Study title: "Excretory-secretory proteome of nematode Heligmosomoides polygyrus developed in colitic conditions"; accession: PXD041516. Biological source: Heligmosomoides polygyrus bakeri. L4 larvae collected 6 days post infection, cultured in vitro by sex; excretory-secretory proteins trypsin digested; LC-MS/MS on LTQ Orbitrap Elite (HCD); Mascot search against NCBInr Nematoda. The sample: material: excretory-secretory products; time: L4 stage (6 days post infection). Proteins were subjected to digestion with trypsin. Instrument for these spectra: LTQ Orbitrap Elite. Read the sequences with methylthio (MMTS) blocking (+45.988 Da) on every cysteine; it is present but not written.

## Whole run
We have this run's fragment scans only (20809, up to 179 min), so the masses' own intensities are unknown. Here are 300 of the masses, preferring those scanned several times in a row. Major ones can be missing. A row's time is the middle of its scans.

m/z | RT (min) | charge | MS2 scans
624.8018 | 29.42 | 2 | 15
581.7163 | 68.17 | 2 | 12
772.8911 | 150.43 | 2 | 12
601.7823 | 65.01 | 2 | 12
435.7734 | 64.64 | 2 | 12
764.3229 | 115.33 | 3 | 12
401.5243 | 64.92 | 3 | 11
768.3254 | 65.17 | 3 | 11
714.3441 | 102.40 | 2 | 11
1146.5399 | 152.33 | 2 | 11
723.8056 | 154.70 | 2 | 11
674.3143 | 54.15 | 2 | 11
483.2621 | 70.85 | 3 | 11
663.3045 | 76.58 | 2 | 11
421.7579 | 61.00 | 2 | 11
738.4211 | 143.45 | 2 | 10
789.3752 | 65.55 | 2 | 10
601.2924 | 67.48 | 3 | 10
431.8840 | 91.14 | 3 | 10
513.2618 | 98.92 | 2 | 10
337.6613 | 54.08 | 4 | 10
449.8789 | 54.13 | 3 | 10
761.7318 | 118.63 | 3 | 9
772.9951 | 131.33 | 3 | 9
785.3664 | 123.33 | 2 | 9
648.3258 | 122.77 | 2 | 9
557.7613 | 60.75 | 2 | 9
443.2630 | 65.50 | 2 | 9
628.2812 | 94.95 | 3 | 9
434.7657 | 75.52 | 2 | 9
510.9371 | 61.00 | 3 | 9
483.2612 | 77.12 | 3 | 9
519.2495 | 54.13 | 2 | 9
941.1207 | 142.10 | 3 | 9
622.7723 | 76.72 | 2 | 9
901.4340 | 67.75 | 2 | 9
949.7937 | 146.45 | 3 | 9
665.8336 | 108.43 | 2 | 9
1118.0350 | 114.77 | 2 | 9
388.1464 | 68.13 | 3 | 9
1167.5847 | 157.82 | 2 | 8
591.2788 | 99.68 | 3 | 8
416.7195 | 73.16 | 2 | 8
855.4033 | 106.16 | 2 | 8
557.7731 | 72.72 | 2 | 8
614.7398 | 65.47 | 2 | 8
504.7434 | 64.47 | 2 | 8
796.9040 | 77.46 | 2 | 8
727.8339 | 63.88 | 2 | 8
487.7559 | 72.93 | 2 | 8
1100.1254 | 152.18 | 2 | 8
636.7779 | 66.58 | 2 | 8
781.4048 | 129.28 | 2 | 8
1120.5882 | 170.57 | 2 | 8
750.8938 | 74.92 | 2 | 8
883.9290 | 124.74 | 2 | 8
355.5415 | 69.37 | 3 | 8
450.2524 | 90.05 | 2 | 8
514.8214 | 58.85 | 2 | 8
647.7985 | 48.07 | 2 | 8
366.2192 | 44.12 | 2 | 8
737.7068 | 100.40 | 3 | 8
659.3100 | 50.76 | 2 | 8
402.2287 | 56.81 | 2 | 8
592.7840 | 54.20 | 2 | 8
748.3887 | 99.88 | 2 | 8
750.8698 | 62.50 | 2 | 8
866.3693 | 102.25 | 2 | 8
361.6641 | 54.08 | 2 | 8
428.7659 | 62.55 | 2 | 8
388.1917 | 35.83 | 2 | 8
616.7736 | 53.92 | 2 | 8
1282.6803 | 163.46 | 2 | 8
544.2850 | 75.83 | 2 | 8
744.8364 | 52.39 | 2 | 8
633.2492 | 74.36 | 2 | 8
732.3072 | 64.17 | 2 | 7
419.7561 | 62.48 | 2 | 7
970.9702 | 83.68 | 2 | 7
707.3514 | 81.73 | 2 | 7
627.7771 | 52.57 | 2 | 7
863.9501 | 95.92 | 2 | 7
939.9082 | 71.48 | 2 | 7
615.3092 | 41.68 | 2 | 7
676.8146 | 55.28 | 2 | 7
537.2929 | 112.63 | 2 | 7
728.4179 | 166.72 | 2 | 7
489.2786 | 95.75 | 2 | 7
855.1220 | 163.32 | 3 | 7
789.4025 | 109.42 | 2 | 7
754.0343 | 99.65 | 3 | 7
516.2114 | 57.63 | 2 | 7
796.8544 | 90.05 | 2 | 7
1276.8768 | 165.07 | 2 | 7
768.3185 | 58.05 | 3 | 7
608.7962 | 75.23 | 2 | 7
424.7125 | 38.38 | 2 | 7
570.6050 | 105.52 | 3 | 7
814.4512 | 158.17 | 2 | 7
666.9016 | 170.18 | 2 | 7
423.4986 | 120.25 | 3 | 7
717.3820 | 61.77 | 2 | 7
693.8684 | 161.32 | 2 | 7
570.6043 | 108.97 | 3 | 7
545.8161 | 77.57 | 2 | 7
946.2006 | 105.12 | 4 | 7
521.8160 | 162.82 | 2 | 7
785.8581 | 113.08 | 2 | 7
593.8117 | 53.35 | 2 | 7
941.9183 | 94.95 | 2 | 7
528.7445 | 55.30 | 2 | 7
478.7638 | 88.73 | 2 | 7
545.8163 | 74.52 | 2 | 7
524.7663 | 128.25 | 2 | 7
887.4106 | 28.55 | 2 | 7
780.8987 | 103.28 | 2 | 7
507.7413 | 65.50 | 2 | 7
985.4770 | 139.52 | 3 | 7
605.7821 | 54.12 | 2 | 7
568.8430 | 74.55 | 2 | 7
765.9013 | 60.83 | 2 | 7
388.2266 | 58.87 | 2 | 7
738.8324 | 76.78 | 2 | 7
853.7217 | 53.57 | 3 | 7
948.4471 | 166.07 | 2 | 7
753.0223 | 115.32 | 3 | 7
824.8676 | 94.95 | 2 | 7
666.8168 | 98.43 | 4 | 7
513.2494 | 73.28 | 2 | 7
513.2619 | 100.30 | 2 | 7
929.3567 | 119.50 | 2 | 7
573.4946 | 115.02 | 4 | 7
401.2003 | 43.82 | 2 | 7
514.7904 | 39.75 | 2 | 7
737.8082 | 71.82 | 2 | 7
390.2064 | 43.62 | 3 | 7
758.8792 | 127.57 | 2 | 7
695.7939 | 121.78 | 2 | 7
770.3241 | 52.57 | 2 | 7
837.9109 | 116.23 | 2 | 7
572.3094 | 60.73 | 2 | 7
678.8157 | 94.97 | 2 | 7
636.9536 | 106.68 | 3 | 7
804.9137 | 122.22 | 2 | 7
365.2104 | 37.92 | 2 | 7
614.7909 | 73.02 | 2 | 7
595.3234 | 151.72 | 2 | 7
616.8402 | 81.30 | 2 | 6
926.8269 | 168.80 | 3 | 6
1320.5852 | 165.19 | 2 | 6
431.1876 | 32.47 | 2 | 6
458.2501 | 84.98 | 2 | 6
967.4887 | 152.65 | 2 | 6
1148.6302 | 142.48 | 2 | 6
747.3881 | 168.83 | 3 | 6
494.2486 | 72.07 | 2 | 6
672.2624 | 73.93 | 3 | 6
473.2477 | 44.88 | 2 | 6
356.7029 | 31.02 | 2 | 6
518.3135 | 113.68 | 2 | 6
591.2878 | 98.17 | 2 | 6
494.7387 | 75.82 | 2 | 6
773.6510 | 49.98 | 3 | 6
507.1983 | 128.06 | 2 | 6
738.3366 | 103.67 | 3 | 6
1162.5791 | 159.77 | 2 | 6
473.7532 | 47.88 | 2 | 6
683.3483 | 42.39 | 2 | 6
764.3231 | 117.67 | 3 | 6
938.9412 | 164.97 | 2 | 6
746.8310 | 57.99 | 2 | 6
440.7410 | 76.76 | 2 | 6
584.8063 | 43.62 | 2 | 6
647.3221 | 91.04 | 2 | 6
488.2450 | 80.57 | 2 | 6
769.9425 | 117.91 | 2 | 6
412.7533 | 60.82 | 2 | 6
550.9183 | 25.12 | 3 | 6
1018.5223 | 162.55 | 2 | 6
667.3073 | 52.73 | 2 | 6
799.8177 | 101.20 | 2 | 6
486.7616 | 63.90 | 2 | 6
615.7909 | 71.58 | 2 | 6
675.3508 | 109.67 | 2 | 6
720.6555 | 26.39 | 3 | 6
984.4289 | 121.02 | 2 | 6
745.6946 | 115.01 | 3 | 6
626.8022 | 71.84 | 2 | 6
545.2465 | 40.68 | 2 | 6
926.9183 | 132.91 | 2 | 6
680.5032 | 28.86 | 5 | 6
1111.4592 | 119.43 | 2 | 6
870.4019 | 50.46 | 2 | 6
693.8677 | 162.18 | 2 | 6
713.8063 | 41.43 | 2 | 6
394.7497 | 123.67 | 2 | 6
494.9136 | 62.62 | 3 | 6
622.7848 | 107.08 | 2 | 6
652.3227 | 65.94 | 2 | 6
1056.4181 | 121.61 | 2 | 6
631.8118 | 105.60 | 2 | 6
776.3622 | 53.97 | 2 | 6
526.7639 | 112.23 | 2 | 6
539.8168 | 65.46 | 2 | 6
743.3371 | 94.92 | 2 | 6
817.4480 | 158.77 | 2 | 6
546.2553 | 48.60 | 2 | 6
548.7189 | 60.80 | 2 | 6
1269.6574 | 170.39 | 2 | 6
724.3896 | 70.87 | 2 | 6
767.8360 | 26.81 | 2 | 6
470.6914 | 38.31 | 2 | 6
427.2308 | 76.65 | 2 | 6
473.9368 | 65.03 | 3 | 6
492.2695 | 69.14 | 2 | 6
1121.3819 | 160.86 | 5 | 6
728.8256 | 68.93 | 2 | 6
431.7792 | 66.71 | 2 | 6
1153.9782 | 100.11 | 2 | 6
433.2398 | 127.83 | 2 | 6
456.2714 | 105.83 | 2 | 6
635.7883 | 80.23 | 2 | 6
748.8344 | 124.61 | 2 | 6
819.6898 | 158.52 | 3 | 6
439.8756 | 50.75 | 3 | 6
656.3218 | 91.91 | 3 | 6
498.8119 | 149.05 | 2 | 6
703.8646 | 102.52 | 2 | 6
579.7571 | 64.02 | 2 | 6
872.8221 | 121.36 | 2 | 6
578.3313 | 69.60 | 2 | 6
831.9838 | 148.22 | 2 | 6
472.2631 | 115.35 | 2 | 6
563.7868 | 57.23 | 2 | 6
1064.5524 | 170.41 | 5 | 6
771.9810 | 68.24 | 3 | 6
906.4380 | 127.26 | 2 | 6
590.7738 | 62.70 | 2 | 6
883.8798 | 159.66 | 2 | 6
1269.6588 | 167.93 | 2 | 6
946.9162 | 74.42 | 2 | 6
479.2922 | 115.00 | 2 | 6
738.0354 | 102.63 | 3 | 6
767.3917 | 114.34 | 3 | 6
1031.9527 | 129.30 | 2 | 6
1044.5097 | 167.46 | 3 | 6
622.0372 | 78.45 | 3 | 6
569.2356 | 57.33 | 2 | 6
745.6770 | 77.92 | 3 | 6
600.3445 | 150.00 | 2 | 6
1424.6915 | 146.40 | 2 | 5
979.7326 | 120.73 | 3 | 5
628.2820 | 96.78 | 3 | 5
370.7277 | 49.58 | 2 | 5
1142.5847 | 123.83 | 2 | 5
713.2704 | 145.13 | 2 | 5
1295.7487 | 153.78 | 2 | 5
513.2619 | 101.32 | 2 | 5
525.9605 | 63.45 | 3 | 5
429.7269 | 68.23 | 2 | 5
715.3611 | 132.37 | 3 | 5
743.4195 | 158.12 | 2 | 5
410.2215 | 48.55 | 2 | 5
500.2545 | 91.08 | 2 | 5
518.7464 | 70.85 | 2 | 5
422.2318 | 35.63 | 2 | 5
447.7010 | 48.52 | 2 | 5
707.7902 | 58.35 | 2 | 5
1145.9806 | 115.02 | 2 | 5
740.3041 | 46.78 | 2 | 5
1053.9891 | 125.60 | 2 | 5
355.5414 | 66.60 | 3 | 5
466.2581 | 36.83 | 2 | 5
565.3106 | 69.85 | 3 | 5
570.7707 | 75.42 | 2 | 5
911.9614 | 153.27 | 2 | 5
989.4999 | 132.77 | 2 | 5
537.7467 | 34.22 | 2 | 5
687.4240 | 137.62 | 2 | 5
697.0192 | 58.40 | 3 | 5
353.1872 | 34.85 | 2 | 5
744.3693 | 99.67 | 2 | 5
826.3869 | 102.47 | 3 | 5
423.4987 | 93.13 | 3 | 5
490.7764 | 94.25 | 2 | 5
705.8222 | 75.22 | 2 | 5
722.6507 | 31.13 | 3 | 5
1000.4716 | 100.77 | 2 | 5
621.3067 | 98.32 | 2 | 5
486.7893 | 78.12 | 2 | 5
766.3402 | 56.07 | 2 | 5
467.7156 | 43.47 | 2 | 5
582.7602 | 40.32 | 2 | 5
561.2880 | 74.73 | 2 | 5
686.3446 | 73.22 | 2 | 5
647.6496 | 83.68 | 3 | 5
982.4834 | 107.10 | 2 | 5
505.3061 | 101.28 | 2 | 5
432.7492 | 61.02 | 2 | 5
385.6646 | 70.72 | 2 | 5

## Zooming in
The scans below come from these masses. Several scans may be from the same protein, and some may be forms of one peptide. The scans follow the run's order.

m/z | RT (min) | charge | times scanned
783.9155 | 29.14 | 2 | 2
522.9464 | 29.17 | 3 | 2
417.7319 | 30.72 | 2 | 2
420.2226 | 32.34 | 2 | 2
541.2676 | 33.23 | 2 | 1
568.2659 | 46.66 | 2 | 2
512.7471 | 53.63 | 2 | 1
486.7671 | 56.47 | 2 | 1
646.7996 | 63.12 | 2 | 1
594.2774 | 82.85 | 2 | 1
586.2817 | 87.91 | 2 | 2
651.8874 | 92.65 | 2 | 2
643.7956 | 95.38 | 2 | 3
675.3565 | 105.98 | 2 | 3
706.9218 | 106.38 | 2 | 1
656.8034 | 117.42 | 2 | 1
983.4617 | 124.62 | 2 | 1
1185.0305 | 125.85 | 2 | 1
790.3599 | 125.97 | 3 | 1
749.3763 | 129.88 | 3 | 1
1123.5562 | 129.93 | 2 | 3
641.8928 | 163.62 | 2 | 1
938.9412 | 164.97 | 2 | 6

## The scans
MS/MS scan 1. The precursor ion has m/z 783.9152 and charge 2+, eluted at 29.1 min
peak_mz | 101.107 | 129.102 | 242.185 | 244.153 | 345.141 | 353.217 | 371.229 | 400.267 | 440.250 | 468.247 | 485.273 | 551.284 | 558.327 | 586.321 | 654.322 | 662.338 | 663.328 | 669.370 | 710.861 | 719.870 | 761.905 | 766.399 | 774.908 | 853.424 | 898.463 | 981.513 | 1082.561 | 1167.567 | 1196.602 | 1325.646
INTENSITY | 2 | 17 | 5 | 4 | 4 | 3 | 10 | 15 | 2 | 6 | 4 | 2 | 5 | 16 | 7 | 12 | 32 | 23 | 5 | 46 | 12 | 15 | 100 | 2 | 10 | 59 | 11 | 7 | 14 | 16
Interpreted peaks: 400.27 y(3) | 669.37 y(6) | 981.51 y(9) | 1082.56 y(10) | 1196.60 y(11) | 1325.65 y(12) | 663.33 y(12)^2 | 719.87 y(13)^2 | 242.19 b(2) | 371.23 b(3) | 485.27 b(4) | 586.32 b(5) | 898.46 b(8) | 1167.57 b(11) | 662.34 b(12)^2 | 710.86 b(13)^2 | 129.10 y(1)-H2O | 654.32 y(12)-H2O^2 | 353.22 b(3)-H2O | 468.25 b(4)-NH3 | 101.11 a(1) | 558.33 a(5) | 774.91 parent-H2O^2 | 345.14 internal ENT
Best candidate: KIENTPTNPGDRPK
Certainty: very strong
From: Peptidyl-prolyl cis-trans isomerase (HPBE_LOCUS18682, A0A183G9Q2)

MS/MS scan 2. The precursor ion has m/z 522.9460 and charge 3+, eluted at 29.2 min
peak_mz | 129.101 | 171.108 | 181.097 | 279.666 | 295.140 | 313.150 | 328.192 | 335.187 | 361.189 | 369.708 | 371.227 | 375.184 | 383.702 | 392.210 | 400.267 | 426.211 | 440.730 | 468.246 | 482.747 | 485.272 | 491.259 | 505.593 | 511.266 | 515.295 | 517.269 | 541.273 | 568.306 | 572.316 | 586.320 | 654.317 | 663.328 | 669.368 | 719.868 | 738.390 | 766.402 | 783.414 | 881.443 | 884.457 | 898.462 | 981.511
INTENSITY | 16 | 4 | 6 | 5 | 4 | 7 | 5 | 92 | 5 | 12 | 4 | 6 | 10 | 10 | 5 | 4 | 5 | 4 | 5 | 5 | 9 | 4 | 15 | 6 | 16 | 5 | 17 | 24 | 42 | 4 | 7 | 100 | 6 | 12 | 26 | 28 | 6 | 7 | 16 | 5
Same neutral mass as scan 1, at another charge and at about the same time. Shared peaks include scan 1's b(4), b(5), b(8), y(3), y(6), y(9), y(12)^2 and y(13)^2.
Interpreted peaks: 400.27 y(3) | 515.30 y(4) | 572.32 y(5) | 669.37 y(6) | 335.19 y(6)^2 | 783.41 y(7) | 392.21 y(7)^2 | 884.46 y(8) | 981.51 y(9) | 491.26 y(9)^2 | 663.33 y(12)^2 | 719.87 y(13)^2 | 371.23 b(3) | 485.27 b(4) | 586.32 b(5) | 898.46 b(8) | 129.10 y(1)-H2O | 482.75 y(9)-NH3^2 | 654.32 y(12)-H2O^2 | 468.25 b(4)-NH3 | 568.31 b(5)-H2O | 766.40 b(7)-H2O | 881.44 b(8)-NH3 | 440.73 b(8)-H2O^2 | 517.27 parent-NH3^3 | 295.14 internal NTP-H2O | 313.15 internal NTP | 426.21 internal PGDR
Best candidate: KIENTPTNPGDRPK
Certainty: very strong
From: Peptidyl-prolyl cis-trans isomerase (HPBE_LOCUS18682, A0A183G9Q2)

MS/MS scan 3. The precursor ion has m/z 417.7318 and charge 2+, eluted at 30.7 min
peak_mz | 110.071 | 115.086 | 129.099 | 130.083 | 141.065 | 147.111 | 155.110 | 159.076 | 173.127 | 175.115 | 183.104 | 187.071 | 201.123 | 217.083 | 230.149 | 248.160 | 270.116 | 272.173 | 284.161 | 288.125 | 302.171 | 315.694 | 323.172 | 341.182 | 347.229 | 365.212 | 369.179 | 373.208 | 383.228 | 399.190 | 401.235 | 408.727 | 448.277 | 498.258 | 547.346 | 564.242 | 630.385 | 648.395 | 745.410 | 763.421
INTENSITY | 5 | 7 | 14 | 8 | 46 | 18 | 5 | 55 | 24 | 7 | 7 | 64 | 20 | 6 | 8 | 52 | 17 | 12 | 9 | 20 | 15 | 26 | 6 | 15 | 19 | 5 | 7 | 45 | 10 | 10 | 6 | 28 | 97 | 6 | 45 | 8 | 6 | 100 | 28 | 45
Interpreted peaks: 147.11 y(1) | 248.16 y(2) | 347.23 y(3) | 448.28 y(4) | 547.35 y(5) | 648.40 y(6) | 763.42 y(7) | 187.07 b(2) | 230.15 y(2)-H2O | 630.39 y(6)-H2O | 315.69 y(6)-H2O^2 | 745.41 y(7)-H2O | 373.21 y(7)-H2O^2 | 369.18 b(4)-H2O | 159.08 a(2) | 408.73 parent-H2O^2 | 173.13 internal TV-CO | 201.12 internal TV | 217.08 internal DT | 284.16 internal TVT-H2O | 302.17 internal TVT
Best candidate: ADTVTVTK
Certainty: very strong
From: Peptidyl-prolyl cis-trans isomerase (HPBE_LOCUS18682, A0A183G9Q2)

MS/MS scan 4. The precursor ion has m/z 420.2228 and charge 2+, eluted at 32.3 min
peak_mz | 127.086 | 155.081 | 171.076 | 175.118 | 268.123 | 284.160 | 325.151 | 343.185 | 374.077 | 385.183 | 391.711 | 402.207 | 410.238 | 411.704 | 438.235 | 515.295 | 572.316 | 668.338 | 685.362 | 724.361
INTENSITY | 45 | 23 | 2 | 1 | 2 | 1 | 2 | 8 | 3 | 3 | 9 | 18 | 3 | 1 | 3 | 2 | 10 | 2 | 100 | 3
Interpreted peaks: 175.12 y(1) | 685.36 y(5) | 343.19 y(5)^2 | 391.71 y(6)^2 | 155.08 b(2) | 668.34 y(5)-NH3 | 127.09 a(2) | 411.70 parent-NH3^2
Best candidate: GPIFYSR
Certainty: weak
From: Reverse transcriptase domain-containing protein (HPBE_LOCUS27311, A0A183GX92), if the peptide is right

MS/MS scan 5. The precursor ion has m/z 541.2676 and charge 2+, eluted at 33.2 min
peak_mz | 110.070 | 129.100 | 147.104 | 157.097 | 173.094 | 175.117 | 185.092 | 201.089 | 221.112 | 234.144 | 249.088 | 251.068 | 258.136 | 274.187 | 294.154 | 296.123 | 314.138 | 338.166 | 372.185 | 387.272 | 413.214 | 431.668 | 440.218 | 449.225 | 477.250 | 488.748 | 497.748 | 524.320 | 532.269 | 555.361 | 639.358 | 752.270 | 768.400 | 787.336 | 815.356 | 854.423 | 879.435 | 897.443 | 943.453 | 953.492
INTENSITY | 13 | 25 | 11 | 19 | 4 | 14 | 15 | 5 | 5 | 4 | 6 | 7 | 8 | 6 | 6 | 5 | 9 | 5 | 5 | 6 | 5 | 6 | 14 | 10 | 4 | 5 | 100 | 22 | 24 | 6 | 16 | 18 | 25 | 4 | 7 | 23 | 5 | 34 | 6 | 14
Interpreted peaks: 175.12 y(1) | 274.19 y(2) | 387.27 y(3) | 639.36 y(5) | 768.40 y(6) | 897.44 y(7) | 449.23 y(7)^2 | 497.75 y(8)^2 | 185.09 b(2) | 314.14 b(3) | 879.44 y(7)-H2O | 440.22 y(7)-H2O^2 | 488.75 y(8)-H2O^2 | 296.12 b(3)-H2O | 157.10 a(2) | 532.27 parent-H2O^2 | 110.07 H immonium
Best candidate: SPEEDHIVR
Certainty: very strong
From: TEP1-F (HPBE_LOCUS11387, A0A3P7YK03)

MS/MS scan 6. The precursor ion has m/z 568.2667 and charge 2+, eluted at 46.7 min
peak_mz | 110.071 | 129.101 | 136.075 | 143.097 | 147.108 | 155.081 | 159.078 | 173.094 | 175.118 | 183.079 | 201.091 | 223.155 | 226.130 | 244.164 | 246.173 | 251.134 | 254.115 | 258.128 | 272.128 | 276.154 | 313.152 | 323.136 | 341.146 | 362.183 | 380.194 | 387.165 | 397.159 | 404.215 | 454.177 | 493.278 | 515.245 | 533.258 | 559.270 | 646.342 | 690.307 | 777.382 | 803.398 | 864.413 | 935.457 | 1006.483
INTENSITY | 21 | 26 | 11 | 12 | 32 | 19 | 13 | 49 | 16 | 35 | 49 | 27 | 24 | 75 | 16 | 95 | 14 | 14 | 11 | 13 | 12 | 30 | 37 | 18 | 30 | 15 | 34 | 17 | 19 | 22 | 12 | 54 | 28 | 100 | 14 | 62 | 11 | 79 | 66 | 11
Interpreted peaks: 276.15 y(2) | 404.22 y(3) | 533.26 y(4) | 646.34 y(5) | 777.38 y(6) | 864.41 y(7) | 935.46 y(8) | 1006.48 y(9) | 201.09 b(2) | 272.13 b(3) | 129.10 y(1)-H2O | 515.25 y(4)-H2O | 380.19 y(6)-H2O^2 | 183.08 b(2)-H2O | 254.12 b(3)-H2O | 341.15 b(4)-H2O | 173.09 a(2) | 559.27 parent-H2O^2 | 159.08 internal AS
Best candidate: EAASMLEQEK
Certainty: very strong
From: Neogenin_C domain-containing protein (HPBE_LOCUS188, A0A183F262)

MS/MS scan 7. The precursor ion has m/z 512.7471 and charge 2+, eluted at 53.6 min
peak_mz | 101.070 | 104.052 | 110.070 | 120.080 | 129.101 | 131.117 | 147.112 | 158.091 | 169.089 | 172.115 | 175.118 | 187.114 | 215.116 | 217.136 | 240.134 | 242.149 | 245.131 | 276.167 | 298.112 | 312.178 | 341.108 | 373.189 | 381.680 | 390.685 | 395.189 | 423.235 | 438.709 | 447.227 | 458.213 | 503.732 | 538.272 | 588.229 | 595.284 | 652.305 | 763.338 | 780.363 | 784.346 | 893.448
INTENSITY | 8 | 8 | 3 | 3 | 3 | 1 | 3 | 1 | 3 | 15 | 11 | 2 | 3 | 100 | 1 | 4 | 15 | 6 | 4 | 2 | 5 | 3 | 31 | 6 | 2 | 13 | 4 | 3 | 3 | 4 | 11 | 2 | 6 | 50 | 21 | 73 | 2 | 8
Interpreted peaks: 175.12 y(1) | 276.17 y(2) | 423.24 y(3) | 595.28 y(5) | 652.31 y(6) | 780.36 y(7) | 390.69 y(7)^2 | 893.45 y(8) | 447.23 y(8)^2 | 245.13 b(2) | 373.19 b(3) | 158.09 y(1)-NH3 | 763.34 y(7)-NH3 | 381.68 y(7)-H2O^2 | 438.71 y(8)-NH3^2 | 217.14 a(2) | 242.15 internal IQ | 101.07 Q immonium | 104.05 M immonium | 120.08 F immonium
Best candidate: MIQGGDFTR
Certainty: very strong
From: Peptidyl-prolyl cis-trans isomerase (HPBE_LOCUS18682, A0A183G9Q2)

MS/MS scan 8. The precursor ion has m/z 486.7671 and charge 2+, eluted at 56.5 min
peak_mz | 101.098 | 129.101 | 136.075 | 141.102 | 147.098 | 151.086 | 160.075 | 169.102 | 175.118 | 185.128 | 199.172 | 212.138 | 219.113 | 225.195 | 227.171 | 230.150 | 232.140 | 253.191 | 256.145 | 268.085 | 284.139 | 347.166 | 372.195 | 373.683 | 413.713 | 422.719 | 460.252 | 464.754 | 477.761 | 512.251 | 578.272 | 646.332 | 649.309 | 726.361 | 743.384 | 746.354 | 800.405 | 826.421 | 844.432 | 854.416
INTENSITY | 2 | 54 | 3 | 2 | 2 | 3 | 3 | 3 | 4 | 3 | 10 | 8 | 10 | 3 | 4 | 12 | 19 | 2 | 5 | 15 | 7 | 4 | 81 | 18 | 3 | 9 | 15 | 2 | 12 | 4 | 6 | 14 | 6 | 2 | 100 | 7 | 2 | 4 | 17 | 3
Interpreted peaks: 175.12 y(1) | 232.14 y(2) | 347.17 y(3) | 460.25 y(4) | 646.33 y(5) | 743.38 y(6) | 372.20 y(6)^2 | 844.43 y(7) | 422.72 y(7)^2 | 230.15 b(2) | 726.36 y(6)-NH3 | 826.42 y(7)-H2O | 413.71 y(7)-H2O^2 | 212.14 b(2)-H2O | 477.76 parent-H2O^2 | 256.15 internal PW-CO | 284.14 internal PW | 512.25 internal PWLD
Best candidate: KTPWLDGR
Certainty: very strong
From: Peptidyl-prolyl cis-trans isomerase (HPBE_LOCUS18682, A0A183G9Q2)

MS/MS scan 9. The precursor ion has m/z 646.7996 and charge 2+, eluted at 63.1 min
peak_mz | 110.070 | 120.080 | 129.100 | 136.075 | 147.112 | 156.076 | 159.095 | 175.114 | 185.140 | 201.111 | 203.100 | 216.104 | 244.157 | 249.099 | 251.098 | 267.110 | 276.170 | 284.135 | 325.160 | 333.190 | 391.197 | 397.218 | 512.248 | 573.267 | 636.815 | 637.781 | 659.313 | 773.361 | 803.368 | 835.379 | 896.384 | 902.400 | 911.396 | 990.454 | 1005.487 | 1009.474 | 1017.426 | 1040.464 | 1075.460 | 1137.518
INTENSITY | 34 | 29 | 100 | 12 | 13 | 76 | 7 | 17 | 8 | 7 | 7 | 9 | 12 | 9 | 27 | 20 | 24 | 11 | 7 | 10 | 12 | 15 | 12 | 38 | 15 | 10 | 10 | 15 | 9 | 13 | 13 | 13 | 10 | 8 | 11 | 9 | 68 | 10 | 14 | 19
Interpreted peaks: 156.08 y(1) | 284.14 y(2) | 397.22 y(3) | 512.25 y(4) | 659.31 y(5) | 773.36 y(6) | 902.40 y(7) | 1017.43 y(8) | 573.27 y(9)^2 | 276.17 b(2) | 391.20 b(3) | 896.38 b(7) | 1009.47 b(8) | 1137.52 b(9) | 267.11 y(2)-NH3 | 110.07 H immonium | 120.08 F immonium
Best candidate: FKDENFDLQH
Certainty: very strong
From: Peptidyl-prolyl cis-trans isomerase (HPBE_LOCUS18682, A0A183G9Q2)

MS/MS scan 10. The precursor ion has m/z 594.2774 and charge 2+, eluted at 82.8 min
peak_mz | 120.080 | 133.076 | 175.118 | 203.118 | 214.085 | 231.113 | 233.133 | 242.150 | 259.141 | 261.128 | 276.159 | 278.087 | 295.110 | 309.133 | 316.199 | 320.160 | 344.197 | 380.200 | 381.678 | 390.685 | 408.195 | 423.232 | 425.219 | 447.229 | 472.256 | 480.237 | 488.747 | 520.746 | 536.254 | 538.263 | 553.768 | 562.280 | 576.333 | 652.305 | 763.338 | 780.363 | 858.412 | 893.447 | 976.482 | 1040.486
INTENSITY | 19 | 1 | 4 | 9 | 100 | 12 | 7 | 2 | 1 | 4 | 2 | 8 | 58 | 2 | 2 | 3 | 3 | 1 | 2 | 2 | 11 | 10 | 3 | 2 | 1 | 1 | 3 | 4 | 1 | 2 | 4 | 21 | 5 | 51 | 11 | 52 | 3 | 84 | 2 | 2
Against scan 7, this peptide measures about 163.06 Da heavier. Recurring here: scan 7's y(1), y(3), y(6), y(7), y(7)^2, y(8) and y(8)^2. Shifted by that mass: scan 7's b(2) to 408.20 (b(3) here), b(3) to 536.25 (b(4) here).
Interpreted peaks: 175.12 y(1) | 423.23 y(3) | 538.26 y(4) | 652.31 y(6) | 780.36 y(7) | 390.69 y(7)^2 | 893.45 y(8) | 447.23 y(8)^2 | 1040.49 y(9) | 520.75 y(9)^2 | 295.11 b(2) | 408.20 b(3) | 536.25 b(4) | 259.14 y(2)-NH3 | 763.34 y(7)-NH3 | 381.68 y(7)-H2O^2 | 976.48 y(9)-CH4SO | 488.75 y(9)-CH4SO^2 | 231.11 b(2)-CH4SO | 344.20 b(3)-CH4SO | 472.26 b(4)-CH4SO | 380.20 a(3) | 562.28 parent-CH4SO^2 | 233.13 internal M[Oxidation]I-CO | 242.15 internal IQ | 261.13 internal M[Oxidation]I | 120.08 F immonium
Best candidate: FM[Oxidation]IQGGDFTR
Certainty: very strong
From: Peptidyl-prolyl cis-trans isomerase (HPBE_LOCUS18682, A0A183G9Q2)

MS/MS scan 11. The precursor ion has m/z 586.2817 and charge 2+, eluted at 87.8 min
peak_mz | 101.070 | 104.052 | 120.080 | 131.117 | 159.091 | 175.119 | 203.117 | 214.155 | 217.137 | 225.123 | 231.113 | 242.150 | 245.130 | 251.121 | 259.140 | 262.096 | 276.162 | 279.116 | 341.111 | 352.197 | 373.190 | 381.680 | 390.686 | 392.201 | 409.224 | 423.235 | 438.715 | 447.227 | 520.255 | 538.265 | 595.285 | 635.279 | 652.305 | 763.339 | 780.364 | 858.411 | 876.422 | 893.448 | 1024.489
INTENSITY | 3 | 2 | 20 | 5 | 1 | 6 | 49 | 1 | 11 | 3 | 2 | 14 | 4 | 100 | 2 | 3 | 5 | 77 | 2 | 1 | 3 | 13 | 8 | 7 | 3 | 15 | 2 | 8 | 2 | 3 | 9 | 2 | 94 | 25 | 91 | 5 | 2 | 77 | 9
Relative to scan 10, the neutral mass is about 15.99 Da lighter. Recurring here: that scan's y(1), y(3), y(4), y(6), y(7), y(7)^2, y(8) and y(8)^2. Moved by the same mass: scan 10's b(2) to 279.12, b(3) to 392.20, b(4) to 520.26, y(9) to 1024.49.
Interpreted peaks: 175.12 y(1) | 423.24 y(3) | 538.27 y(4) | 595.29 y(5) | 652.31 y(6) | 780.36 y(7) | 390.69 y(7)^2 | 893.45 y(8) | 447.23 y(8)^2 | 1024.49 y(9) | 279.12 b(2) | 392.20 b(3) | 520.26 b(4) | 259.14 y(2)-NH3 | 635.28 y(6)-NH3 | 763.34 y(7)-NH3 | 381.68 y(7)-H2O^2 | 876.42 y(8)-NH3 | 438.72 y(8)-NH3^2 | 251.12 a(2) | 214.16 internal IQ-CO | 217.14 internal MI-CO | 242.15 internal IQ | 245.13 internal MI | 373.19 internal MIQ | 101.07 Q immonium | 104.05 M immonium | 120.08 F immonium
Best candidate: FMIQGGDFTR
Certainty: very strong
From: Peptidyl-prolyl cis-trans isomerase (HPBE_LOCUS18682, A0A183G9Q2)

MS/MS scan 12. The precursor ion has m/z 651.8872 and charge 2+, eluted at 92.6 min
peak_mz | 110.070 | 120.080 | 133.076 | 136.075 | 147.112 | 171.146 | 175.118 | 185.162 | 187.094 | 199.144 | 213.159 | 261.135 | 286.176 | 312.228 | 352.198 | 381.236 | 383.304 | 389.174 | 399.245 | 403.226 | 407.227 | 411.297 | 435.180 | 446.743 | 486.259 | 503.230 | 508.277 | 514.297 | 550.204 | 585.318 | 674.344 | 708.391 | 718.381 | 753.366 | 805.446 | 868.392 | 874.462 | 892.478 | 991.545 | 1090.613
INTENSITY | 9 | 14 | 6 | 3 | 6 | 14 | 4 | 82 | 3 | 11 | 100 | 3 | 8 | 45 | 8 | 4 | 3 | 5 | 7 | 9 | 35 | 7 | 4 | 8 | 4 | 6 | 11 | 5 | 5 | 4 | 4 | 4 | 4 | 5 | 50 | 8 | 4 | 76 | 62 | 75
Interpreted peaks: 147.11 y(1) | 407.23 y(3) | 508.28 y(4) | 708.39 y(6) | 805.45 y(7) | 403.23 y(7)^2 | 892.48 y(8) | 446.74 y(8)^2 | 991.55 y(9) | 1090.61 y(10) | 213.16 b(2) | 312.23 b(3) | 411.30 b(4) | 874.46 y(8)-H2O | 185.16 a(2) | 383.30 a(4) | 199.14 internal VV | 286.18 internal VVS | 136.08 Y immonium
Best candidate: VIVVSPSLTPYK
Certainty: very strong
From: TEP1-F (HPBE_LOCUS11387, A0A3P7YK03)

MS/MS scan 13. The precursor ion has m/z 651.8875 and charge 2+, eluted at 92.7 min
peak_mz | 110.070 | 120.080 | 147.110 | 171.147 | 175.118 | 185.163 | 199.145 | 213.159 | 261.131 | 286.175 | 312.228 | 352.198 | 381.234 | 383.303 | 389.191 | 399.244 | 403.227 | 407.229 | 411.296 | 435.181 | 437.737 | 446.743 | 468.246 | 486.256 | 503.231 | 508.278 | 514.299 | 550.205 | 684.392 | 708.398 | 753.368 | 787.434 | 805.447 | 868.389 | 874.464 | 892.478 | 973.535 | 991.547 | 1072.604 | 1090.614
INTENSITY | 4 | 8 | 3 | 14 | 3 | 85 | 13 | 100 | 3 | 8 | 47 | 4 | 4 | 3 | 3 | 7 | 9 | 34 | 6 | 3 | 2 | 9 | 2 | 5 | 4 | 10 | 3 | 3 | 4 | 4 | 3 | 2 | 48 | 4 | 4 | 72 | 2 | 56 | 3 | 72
Same precursor as scan 12 and at about the same time. Shared peaks include scan 12's y(4), y(6), y(7), y(7)^2, y(8), y(8)^2, y(9) and y(10).
Interpreted peaks: 407.23 y(3) | 508.28 y(4) | 708.40 y(6) | 805.45 y(7) | 403.23 y(7)^2 | 892.48 y(8) | 446.74 y(8)^2 | 991.55 y(9) | 1090.61 y(10) | 213.16 b(2) | 312.23 b(3) | 411.30 b(4) | 787.43 y(7)-H2O | 874.46 y(8)-H2O | 437.74 y(8)-H2O^2 | 973.54 y(9)-H2O | 1072.60 y(10)-H2O | 185.16 a(2) | 383.30 a(4) | 199.15 internal VV | 286.18 internal VVS
Best candidate: VIVVSPSLTPYK
Certainty: very strong
From: TEP1-F (HPBE_LOCUS11387, A0A3P7YK03)

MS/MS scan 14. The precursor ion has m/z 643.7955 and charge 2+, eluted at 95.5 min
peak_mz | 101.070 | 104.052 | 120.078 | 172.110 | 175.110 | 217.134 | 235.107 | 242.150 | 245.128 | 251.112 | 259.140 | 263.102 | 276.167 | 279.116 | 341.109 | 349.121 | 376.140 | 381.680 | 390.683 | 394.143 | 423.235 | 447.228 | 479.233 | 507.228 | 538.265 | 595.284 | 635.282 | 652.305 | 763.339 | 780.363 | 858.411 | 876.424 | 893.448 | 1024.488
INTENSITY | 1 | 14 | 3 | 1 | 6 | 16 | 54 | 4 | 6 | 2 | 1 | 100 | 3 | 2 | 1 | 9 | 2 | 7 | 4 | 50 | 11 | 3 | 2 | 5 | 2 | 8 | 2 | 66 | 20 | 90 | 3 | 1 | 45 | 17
Compared with scan 11, this peptide measures about 115.03 Da heavier. Shared peaks include scan 11's y(4), y(5), y(6), y(7), y(7)^2, y(8), y(8)^2 and y(9). Moved by the same mass: scan 11's b(2) to 394.14 (b(3) here), b(3) to 507.23 (b(4) here), b(4) to 635.28 (b(5) here).
Interpreted peaks: 276.17 y(2) | 423.24 y(3) | 538.27 y(4) | 595.28 y(5) | 652.31 y(6) | 780.36 y(7) | 390.68 y(7)^2 | 893.45 y(8) | 447.23 y(8)^2 | 1024.49 y(9) | 263.10 b(2) | 394.14 b(3) | 507.23 b(4) | 635.28 b(5) | 259.14 y(2)-NH3 | 763.34 y(7)-NH3 | 381.68 y(7)-H2O^2 | 876.42 y(8)-NH3 | 235.11 a(2) | 479.23 a(4) | 242.15 internal IQ | 279.12 internal FM | 101.07 Q immonium | 104.05 M immonium
Best candidate: DFMIQGGDFTR
Certainty: very strong
From: Peptidyl-prolyl cis-trans isomerase (HPBE_LOCUS18682, A0A183G9Q2)

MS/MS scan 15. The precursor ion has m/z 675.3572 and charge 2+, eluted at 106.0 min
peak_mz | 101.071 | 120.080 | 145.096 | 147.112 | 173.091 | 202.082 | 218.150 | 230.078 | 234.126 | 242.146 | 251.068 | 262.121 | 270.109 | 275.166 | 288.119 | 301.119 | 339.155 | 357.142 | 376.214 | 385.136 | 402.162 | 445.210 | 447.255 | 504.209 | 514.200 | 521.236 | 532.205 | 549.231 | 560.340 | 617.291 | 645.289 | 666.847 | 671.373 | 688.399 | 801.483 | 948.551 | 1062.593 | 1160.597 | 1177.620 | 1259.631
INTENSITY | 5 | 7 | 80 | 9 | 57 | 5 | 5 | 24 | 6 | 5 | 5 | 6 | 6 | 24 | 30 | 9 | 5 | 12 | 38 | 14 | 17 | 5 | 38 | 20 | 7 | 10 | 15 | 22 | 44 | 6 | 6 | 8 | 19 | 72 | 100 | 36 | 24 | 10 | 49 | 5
Interpreted peaks: 147.11 y(1) | 218.15 y(2) | 447.26 y(5) | 560.34 y(6) | 688.40 y(7) | 801.48 y(8) | 948.55 y(9) | 1062.59 y(10) | 1177.62 y(11) | 173.09 b(2) | 288.12 b(3) | 402.16 b(4) | 549.23 b(5) | 671.37 y(7)-NH3 | 1160.60 y(11)-NH3 | 270.11 b(3)-H2O | 385.14 b(4)-NH3 | 532.21 b(5)-NH3 | 645.29 b(6)-NH3 | 145.10 a(2) | 521.24 a(5) | 666.85 parent-NH3^2 | 202.08 internal DN-CO | 230.08 internal DN | 101.07 Q immonium | 120.08 F immonium
Best candidate: TADNFLQLATGAK
Certainty: very strong
From: Peptidyl-prolyl cis-trans isomerase (HPBE_LOCUS18682, A0A183G9Q2)

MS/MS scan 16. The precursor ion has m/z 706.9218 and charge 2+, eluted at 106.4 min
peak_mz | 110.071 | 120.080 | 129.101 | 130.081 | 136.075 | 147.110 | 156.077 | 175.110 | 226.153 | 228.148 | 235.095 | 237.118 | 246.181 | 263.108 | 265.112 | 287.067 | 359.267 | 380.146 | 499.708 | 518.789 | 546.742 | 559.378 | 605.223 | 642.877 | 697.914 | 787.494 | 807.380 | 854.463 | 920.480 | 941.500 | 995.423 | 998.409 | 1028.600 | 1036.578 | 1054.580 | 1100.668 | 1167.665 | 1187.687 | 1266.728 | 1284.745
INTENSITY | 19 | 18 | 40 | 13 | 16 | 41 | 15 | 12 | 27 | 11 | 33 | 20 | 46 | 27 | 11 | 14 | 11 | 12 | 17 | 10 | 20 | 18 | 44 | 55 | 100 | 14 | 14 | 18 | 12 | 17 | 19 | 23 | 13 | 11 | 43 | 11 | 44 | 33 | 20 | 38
Interpreted peaks: 147.11 y(1) | 246.18 y(2) | 359.27 y(3) | 559.38 y(5) | 787.49 y(7) | 1100.67 y(10) | 1187.69 y(11) | 1284.75 y(12) | 642.88 y(12)^2 | 226.15 b(2) | 854.46 b(8) | 941.50 b(9) | 1054.58 b(10) | 1167.67 b(11) | 1266.73 b(12) | 129.10 y(1)-H2O | 1036.58 b(10)-H2O | 518.79 b(10)-H2O^2 | 697.91 parent-H2O^2
Best candidate: KPSAELLDSLIVK
Certainty: very strong
From: Presequence protease, mitochondrial (HPBE_LOCUS4171, A0A183FD85)

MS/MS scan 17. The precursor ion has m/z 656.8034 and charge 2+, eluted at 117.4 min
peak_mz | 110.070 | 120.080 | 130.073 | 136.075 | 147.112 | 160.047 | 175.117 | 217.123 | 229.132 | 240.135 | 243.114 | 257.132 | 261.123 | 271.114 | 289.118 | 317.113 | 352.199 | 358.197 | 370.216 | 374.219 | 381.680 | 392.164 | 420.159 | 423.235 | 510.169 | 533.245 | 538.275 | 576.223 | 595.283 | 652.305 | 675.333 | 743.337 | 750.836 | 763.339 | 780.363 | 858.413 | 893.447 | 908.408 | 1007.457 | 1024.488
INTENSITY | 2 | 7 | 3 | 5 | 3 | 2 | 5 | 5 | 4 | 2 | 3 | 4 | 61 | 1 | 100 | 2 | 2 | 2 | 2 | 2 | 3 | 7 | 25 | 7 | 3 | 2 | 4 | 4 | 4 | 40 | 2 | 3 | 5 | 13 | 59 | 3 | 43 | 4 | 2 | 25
Relative to scan 14, this peptide measures about 26.02 Da heavier. Shared peaks include scan 14's y(3), y(5), y(6), y(7), y(8) and y(9). Moved by the same mass: that scan's b(2) to 289.12, b(3) to 420.16, b(4) to 533.25.
Interpreted peaks: 175.12 y(1) | 423.24 y(3) | 595.28 y(5) | 652.31 y(6) | 780.36 y(7) | 893.45 y(8) | 1024.49 y(9) | 289.12 b(2) | 420.16 b(3) | 533.25 b(4) | 763.34 y(7)-NH3 | 381.68 y(7)-H2O^2 | 1007.46 y(9)-NH3 | 261.12 a(2) | 392.16 a(3) | 120.08 F immonium
Best candidate: [Delta:H(2)C(2)]-DFMIQGGDFTR
Certainty: moderate
From: Peptidyl-prolyl cis-trans isomerase (HPBE_LOCUS18682, A0A183G9Q2), if the peptide is right

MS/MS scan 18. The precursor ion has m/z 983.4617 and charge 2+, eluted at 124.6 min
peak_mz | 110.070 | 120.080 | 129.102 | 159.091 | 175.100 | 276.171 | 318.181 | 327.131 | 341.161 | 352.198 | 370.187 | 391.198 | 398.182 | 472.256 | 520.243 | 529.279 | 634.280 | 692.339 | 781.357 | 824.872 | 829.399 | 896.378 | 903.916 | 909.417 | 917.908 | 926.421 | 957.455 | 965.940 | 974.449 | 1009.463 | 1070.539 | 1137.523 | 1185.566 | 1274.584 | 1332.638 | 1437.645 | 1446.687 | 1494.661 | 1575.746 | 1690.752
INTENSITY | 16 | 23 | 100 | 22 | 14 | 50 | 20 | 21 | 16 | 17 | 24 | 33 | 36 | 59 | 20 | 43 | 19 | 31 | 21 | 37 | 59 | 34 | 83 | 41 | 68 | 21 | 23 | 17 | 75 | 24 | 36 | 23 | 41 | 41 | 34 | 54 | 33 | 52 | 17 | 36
Relative to scan 9, this peptide measures about 673.32 Da heavier. Shared peaks include that scan's b(2), b(3), b(7), b(8) and b(9). Moved by the same mass: scan 9's y(1) to 829.40 (y(7) here), y(2) to 957.46 (y(8) here), y(3) to 1070.54 (y(9) here), y(4) to 1185.57 (y(10) here), y(5) to 1332.64 (y(11) here).
Interpreted peaks: 318.18 y(2) | 472.26 y(4) | 529.28 y(5) | 692.34 y(6) | 829.40 y(7) | 957.46 y(8) | 1070.54 y(9) | 1185.57 y(10) | 1332.64 y(11) | 1446.69 y(12) | 1575.75 y(13) | 1690.75 y(14) | 276.17 b(2) | 391.20 b(3) | 520.24 b(4) | 634.28 b(5) | 781.36 b(6) | 896.38 b(7) | 1009.46 b(8) | 1137.52 b(9) | 1274.58 b(10) | 1437.65 b(11) | 1494.66 b(12) | 824.87 b(14)^2 | 917.91 b(15)^2 | 974.45 parent-H2O^2 | 341.16 internal PGW | 398.18 internal GPGW | 110.07 H immonium | 120.08 F immonium | 159.09 W immonium
Best candidate: FKDENFDLQHYGPGWL
Certainty: very strong
From: Peptidyl-prolyl cis-trans isomerase (HPBE_LOCUS18682, A0A183G9Q2)

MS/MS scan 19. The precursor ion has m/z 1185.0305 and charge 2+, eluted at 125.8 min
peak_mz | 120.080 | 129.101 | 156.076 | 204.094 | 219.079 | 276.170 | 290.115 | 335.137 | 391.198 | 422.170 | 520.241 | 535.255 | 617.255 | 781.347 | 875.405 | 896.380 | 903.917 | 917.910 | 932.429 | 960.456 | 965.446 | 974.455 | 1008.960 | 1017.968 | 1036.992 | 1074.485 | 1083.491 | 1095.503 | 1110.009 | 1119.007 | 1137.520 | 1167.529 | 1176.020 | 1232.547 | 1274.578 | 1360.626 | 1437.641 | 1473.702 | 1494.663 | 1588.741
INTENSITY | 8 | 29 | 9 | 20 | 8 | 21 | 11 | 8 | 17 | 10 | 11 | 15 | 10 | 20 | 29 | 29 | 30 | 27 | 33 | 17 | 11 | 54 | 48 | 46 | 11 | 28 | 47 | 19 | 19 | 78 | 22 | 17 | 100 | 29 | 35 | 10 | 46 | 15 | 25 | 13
Against scan 18, the neutral mass is about 403.14 Da heavier. Recurring here: that scan's b(4), b(6), b(7), b(9), b(10), b(11), b(12) and b(15)^2. Shifted by that mass: that scan's y(4) to 875.41 (y(8) here), y(5) to 932.43 (y(9) here), y(7) to 1232.55 (y(11) here), y(9) to 1473.70 (y(13) here).
Interpreted peaks: 204.09 y(2) | 335.14 y(3) | 422.17 y(4) | 535.26 y(5) | 875.41 y(8) | 932.43 y(9) | 1095.50 y(10) | 1232.55 y(11) | 1360.63 y(12) | 1473.70 y(13) | 276.17 b(2) | 391.20 b(3) | 520.24 b(4) | 781.35 b(6) | 896.38 b(7) | 1137.52 b(9) | 1274.58 b(10) | 1437.64 b(11) | 1494.66 b(12) | 917.91 b(15)^2 | 974.46 b(16)^2 | 1017.97 b(17)^2 | 1083.49 b(18)^2 | 1119.01 b(19)^2 | 617.26 b(5)-NH3 | 965.45 b(16)-H2O^2 | 1008.96 b(17)-H2O^2 | 1074.49 b(18)-H2O^2 | 1110.01 b(19)-H2O^2 | 1176.02 parent-H2O^2 | 219.08 internal SM | 290.12 internal SMA | 120.08 F immonium
Best candidate: FKDENFDLQHYGPGWLSMAN
Certainty: very strong
From: Peptidyl-prolyl cis-trans isomerase (HPBE_LOCUS18682, A0A183G9Q2)

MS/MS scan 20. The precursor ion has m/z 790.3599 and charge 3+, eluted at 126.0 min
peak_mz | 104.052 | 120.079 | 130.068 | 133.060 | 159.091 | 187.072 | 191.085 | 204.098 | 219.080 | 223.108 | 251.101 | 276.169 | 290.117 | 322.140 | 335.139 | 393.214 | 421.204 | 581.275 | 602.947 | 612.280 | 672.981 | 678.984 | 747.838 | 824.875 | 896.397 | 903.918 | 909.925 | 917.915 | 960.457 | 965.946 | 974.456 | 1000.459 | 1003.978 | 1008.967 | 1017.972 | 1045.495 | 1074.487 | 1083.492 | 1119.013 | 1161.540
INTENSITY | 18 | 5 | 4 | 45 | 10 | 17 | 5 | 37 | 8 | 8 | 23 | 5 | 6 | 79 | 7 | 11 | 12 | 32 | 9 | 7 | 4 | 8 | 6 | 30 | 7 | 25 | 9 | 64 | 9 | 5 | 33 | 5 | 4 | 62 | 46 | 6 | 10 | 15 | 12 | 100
The same neutral mass as scan 19, at another charge and at about the same time. Shared peaks include that scan's b(2), b(15)^2, b(16)^2, b(17)^2, b(18)^2, b(19)^2, y(2) and y(3).
Interpreted peaks: 133.06 y(1) | 204.10 y(2) | 335.14 y(3) | 276.17 b(2) | 747.84 b(12)^2 | 824.88 b(14)^2 | 917.92 b(15)^2 | 974.46 b(16)^2 | 1017.97 b(17)^2 | 1083.49 b(18)^2 | 1119.01 b(19)^2 | 187.07 y(2)-NH3 | 965.95 b(16)-NH3^2 | 1008.97 b(17)-H2O^2 | 1074.49 b(18)-H2O^2 | 191.09 internal SM-CO | 219.08 internal SM | 290.12 internal SMA | 104.05 M immonium | 120.08 F immonium | 159.09 W immonium
Best candidate: FKDENFDLQHYGPGWLSMAN
Certainty: strong
From: Peptidyl-prolyl cis-trans isomerase (HPBE_LOCUS18682, A0A183G9Q2)

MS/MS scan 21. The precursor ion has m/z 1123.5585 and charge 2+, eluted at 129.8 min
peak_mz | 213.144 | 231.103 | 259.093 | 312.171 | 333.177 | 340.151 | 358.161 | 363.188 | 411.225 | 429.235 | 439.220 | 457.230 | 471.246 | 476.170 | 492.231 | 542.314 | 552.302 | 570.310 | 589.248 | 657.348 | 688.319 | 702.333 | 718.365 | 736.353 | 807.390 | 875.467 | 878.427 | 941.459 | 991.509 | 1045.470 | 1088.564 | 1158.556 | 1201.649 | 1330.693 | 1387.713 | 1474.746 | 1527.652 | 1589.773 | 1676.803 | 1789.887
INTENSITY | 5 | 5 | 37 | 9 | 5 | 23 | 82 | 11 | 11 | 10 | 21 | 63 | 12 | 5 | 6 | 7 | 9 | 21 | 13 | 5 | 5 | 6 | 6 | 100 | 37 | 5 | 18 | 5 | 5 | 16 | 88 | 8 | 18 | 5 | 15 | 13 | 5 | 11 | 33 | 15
Interpreted peaks: 363.19 y(3) | 492.23 y(4) | 736.35 y(6) | 807.39 y(7) | 878.43 y(8) | 991.51 y(9) | 1088.56 y(10) | 1201.65 y(11) | 1330.69 y(12) | 1387.71 y(13) | 1474.75 y(14) | 1589.77 y(15) | 1676.80 y(16) | 1789.89 y(17) | 259.09 b(2) | 358.16 b(3) | 457.23 b(4) | 570.31 b(5) | 657.35 b(6) | 1045.47 b(10) | 1158.56 b(11) | 340.15 b(3)-H2O | 439.22 b(4)-H2O | 552.30 b(5)-H2O | 429.24 a(4)
Best candidate: EEVVISDSGELPLAAPFETDK
Certainty: very strong
From: Peptidyl-prolyl cis-trans isomerase (HPBE_LOCUS18682, A0A183G9Q2)

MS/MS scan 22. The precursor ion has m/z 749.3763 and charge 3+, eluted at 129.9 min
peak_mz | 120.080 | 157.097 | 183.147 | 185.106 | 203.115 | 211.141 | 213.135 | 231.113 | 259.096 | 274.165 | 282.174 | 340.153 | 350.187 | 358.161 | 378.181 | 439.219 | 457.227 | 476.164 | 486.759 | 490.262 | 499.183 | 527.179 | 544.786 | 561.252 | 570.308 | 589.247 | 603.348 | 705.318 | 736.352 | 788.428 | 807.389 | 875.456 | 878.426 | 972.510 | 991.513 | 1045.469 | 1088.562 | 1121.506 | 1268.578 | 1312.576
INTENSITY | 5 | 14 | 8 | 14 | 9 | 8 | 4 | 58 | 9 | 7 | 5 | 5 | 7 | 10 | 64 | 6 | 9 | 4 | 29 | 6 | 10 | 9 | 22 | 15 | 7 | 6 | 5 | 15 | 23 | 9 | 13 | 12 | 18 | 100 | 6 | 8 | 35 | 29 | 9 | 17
The same neutral mass as scan 21, in a different charge state and at about the same time. Shared peaks include that scan's b(3), b(4), b(10), y(6), y(7), y(8), y(9) and y(10).
Interpreted peaks: 736.35 y(6) | 807.39 y(7) | 878.43 y(8) | 991.51 y(9) | 1088.56 y(10) | 544.79 y(10)^2 | 358.16 b(3) | 457.23 b(4) | 1045.47 b(10) | 340.15 b(3)-H2O | 439.22 b(4)-H2O | 120.08 F immonium
Best candidate: EEVVISDSGELPLAAPFETDK
Certainty: very strong
From: Peptidyl-prolyl cis-trans isomerase (HPBE_LOCUS18682, A0A183G9Q2)

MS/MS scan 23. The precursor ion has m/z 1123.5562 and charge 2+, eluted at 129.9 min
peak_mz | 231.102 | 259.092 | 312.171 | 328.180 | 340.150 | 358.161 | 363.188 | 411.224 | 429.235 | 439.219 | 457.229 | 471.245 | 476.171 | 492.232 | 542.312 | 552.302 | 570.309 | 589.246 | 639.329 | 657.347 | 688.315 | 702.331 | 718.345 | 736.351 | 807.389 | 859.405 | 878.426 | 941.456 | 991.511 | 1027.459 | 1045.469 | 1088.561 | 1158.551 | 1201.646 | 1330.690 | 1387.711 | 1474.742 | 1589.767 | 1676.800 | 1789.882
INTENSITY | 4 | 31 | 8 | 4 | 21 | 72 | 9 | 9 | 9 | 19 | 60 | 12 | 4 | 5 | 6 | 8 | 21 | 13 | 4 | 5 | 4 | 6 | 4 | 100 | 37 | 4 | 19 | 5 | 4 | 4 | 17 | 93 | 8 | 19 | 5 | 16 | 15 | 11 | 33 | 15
Same precursor as scan 21 and at about the same time. Shared peaks include scan 21's y(10), y(11), y(12), y(13), y(14), y(15), y(16) and y(17).
Interpreted peaks: 363.19 y(3) | 492.23 y(4) | 736.35 y(6) | 807.39 y(7) | 878.43 y(8) | 991.51 y(9) | 1088.56 y(10) | 1201.65 y(11) | 1330.69 y(12) | 1387.71 y(13) | 1474.74 y(14) | 1589.77 y(15) | 1676.80 y(16) | 1789.88 y(17) | 259.09 b(2) | 358.16 b(3) | 457.23 b(4) | 570.31 b(5) | 657.35 b(6) | 859.41 b(8) | 1045.47 b(10) | 1158.55 b(11) | 718.35 y(6)-H2O | 340.15 b(3)-H2O | 439.22 b(4)-H2O | 552.30 b(5)-H2O | 639.33 b(6)-H2O | 1027.46 b(10)-H2O | 429.24 a(4)
Best candidate: EEVVISDSGELPLAAPFETDK
Certainty: very strong
From: Peptidyl-prolyl cis-trans isomerase (HPBE_LOCUS18682, A0A183G9Q2)

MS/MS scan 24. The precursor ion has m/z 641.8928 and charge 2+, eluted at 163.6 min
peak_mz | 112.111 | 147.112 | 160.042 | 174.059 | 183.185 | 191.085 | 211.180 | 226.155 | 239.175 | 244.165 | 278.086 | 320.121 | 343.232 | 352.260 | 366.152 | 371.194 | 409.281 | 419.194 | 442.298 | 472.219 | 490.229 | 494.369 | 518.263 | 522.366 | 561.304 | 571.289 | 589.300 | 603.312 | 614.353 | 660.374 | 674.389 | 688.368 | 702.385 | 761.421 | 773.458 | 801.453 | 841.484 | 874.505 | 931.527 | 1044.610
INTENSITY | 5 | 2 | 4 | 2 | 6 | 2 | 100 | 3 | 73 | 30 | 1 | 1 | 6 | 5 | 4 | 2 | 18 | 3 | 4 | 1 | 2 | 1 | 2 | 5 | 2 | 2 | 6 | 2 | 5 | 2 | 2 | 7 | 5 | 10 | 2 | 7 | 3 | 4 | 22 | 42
Interpreted peaks: 147.11 y(1) | 244.17 y(2) | 343.23 y(3) | 442.30 y(4) | 614.35 y(6) | 761.42 y(7) | 874.51 y(8) | 931.53 y(9) | 1044.61 y(10) | 239.18 b(2) | 352.26 b(3) | 409.28 b(4) | 522.37 b(5) | 841.48 b(8) | 226.16 y(2)-H2O | 112.11 a(1) | 211.18 a(2) | 494.37 a(5) | 371.19 internal GDVV | 419.19 internal FGDV
Best candidate: [Delta:H(2)C(2)]-IVIGLFGDVVPK
Certainty: strong
From: Peptidyl-prolyl cis-trans isomerase (HPBE_LOCUS18682, A0A183G9Q2)

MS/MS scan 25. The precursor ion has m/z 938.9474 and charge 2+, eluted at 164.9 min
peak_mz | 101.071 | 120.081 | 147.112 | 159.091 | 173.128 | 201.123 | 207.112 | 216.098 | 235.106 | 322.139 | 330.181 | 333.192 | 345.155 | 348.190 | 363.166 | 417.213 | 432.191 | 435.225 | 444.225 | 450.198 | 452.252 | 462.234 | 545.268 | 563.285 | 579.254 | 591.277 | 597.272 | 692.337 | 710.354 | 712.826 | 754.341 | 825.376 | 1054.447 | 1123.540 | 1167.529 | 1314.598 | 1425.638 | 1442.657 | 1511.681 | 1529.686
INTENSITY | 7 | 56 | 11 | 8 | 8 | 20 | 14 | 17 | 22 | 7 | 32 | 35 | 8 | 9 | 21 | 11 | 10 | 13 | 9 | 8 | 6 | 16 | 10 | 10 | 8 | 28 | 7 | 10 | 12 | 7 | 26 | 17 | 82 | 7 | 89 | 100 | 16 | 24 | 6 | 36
Interpreted peaks: none
Best candidate: none found

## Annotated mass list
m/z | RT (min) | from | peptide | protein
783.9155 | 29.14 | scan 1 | KIENTPTNPGDRPK | Peptidyl-prolyl cis-trans isomerase (A0A183G9Q2)
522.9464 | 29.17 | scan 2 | KIENTPTNPGDRPK | Peptidyl-prolyl cis-trans isomerase (A0A183G9Q2)
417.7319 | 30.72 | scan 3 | ADTVTVTK | Peptidyl-prolyl cis-trans isomerase (A0A183G9Q2)
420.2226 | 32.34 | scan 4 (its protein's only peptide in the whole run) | GPIFYSR (only a guess) | Reverse transcriptase domain-containing protein (A0A183GX92), if the peptide is right (rests on one peptide)
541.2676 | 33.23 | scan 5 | SPEEDHIVR | TEP1-F (A0A3P7YK03)
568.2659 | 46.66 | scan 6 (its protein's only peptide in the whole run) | EAASMLEQEK | Neogenin_C domain-containing protein (A0A183F262) (rests on one peptide)
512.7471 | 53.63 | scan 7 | MIQGGDFTR | Peptidyl-prolyl cis-trans isomerase (A0A183G9Q2)
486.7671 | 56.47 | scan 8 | KTPWLDGR | Peptidyl-prolyl cis-trans isomerase (A0A183G9Q2)
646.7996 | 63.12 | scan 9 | FKDENFDLQH | Peptidyl-prolyl cis-trans isomerase (A0A183G9Q2)
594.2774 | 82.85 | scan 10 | FM[Oxidation]IQGGDFTR | Peptidyl-prolyl cis-trans isomerase (A0A183G9Q2)
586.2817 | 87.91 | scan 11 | FMIQGGDFTR | Peptidyl-prolyl cis-trans isomerase (A0A183G9Q2)
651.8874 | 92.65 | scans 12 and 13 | VIVVSPSLTPYK | TEP1-F (A0A3P7YK03)
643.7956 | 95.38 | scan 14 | DFMIQGGDFTR | Peptidyl-prolyl cis-trans isomerase (A0A183G9Q2)
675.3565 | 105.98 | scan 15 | TADNFLQLATGAK | Peptidyl-prolyl cis-trans isomerase (A0A183G9Q2)
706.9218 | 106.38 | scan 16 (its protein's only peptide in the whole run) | KPSAELLDSLIVK | Presequence protease, mitochondrial (A0A183FD85) (rests on one peptide)
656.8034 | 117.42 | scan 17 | [Delta:H(2)C(2)]-DFMIQGGDFTR (uncertain) | Peptidyl-prolyl cis-trans isomerase (A0A183G9Q2), if the peptide is right
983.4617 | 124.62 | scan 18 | FKDENFDLQHYGPGWL | Peptidyl-prolyl cis-trans isomerase (A0A183G9Q2)
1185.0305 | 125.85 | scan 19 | FKDENFDLQHYGPGWLSMAN | Peptidyl-prolyl cis-trans isomerase (A0A183G9Q2)
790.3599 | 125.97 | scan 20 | FKDENFDLQHYGPGWLSMAN | Peptidyl-prolyl cis-trans isomerase (A0A183G9Q2)
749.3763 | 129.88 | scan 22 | EEVVISDSGELPLAAPFETDK | Peptidyl-prolyl cis-trans isomerase (A0A183G9Q2)
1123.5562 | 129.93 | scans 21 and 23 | EEVVISDSGELPLAAPFETDK | Peptidyl-prolyl cis-trans isomerase (A0A183G9Q2)
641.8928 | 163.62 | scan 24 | [Delta:H(2)C(2)]-IVIGLFGDVVPK | Peptidyl-prolyl cis-trans isomerase (A0A183G9Q2)
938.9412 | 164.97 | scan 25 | not assigned | -

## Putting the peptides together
- Scans 1, 2, 3, 7, 8, 9, 10, 11, 14, 15, 18, 19, 20, 21, 22, 23 and 24: 12 peptides of Peptidyl-prolyl cis-trans isomerase (HPBE_LOCUS18682, A0A183G9Q2). These scans cover residues 19-26, 64-88, 103-113, 127-146, 162-169 and 185-219 of its 224 residues. Scan 17 may belong here too.
- Scans 5, 12 and 13: 2 peptides of TEP1-F (HPBE_LOCUS11387, A0A3P7YK03). These scans cover residues 82-90 and 181-192 of its 710 residues.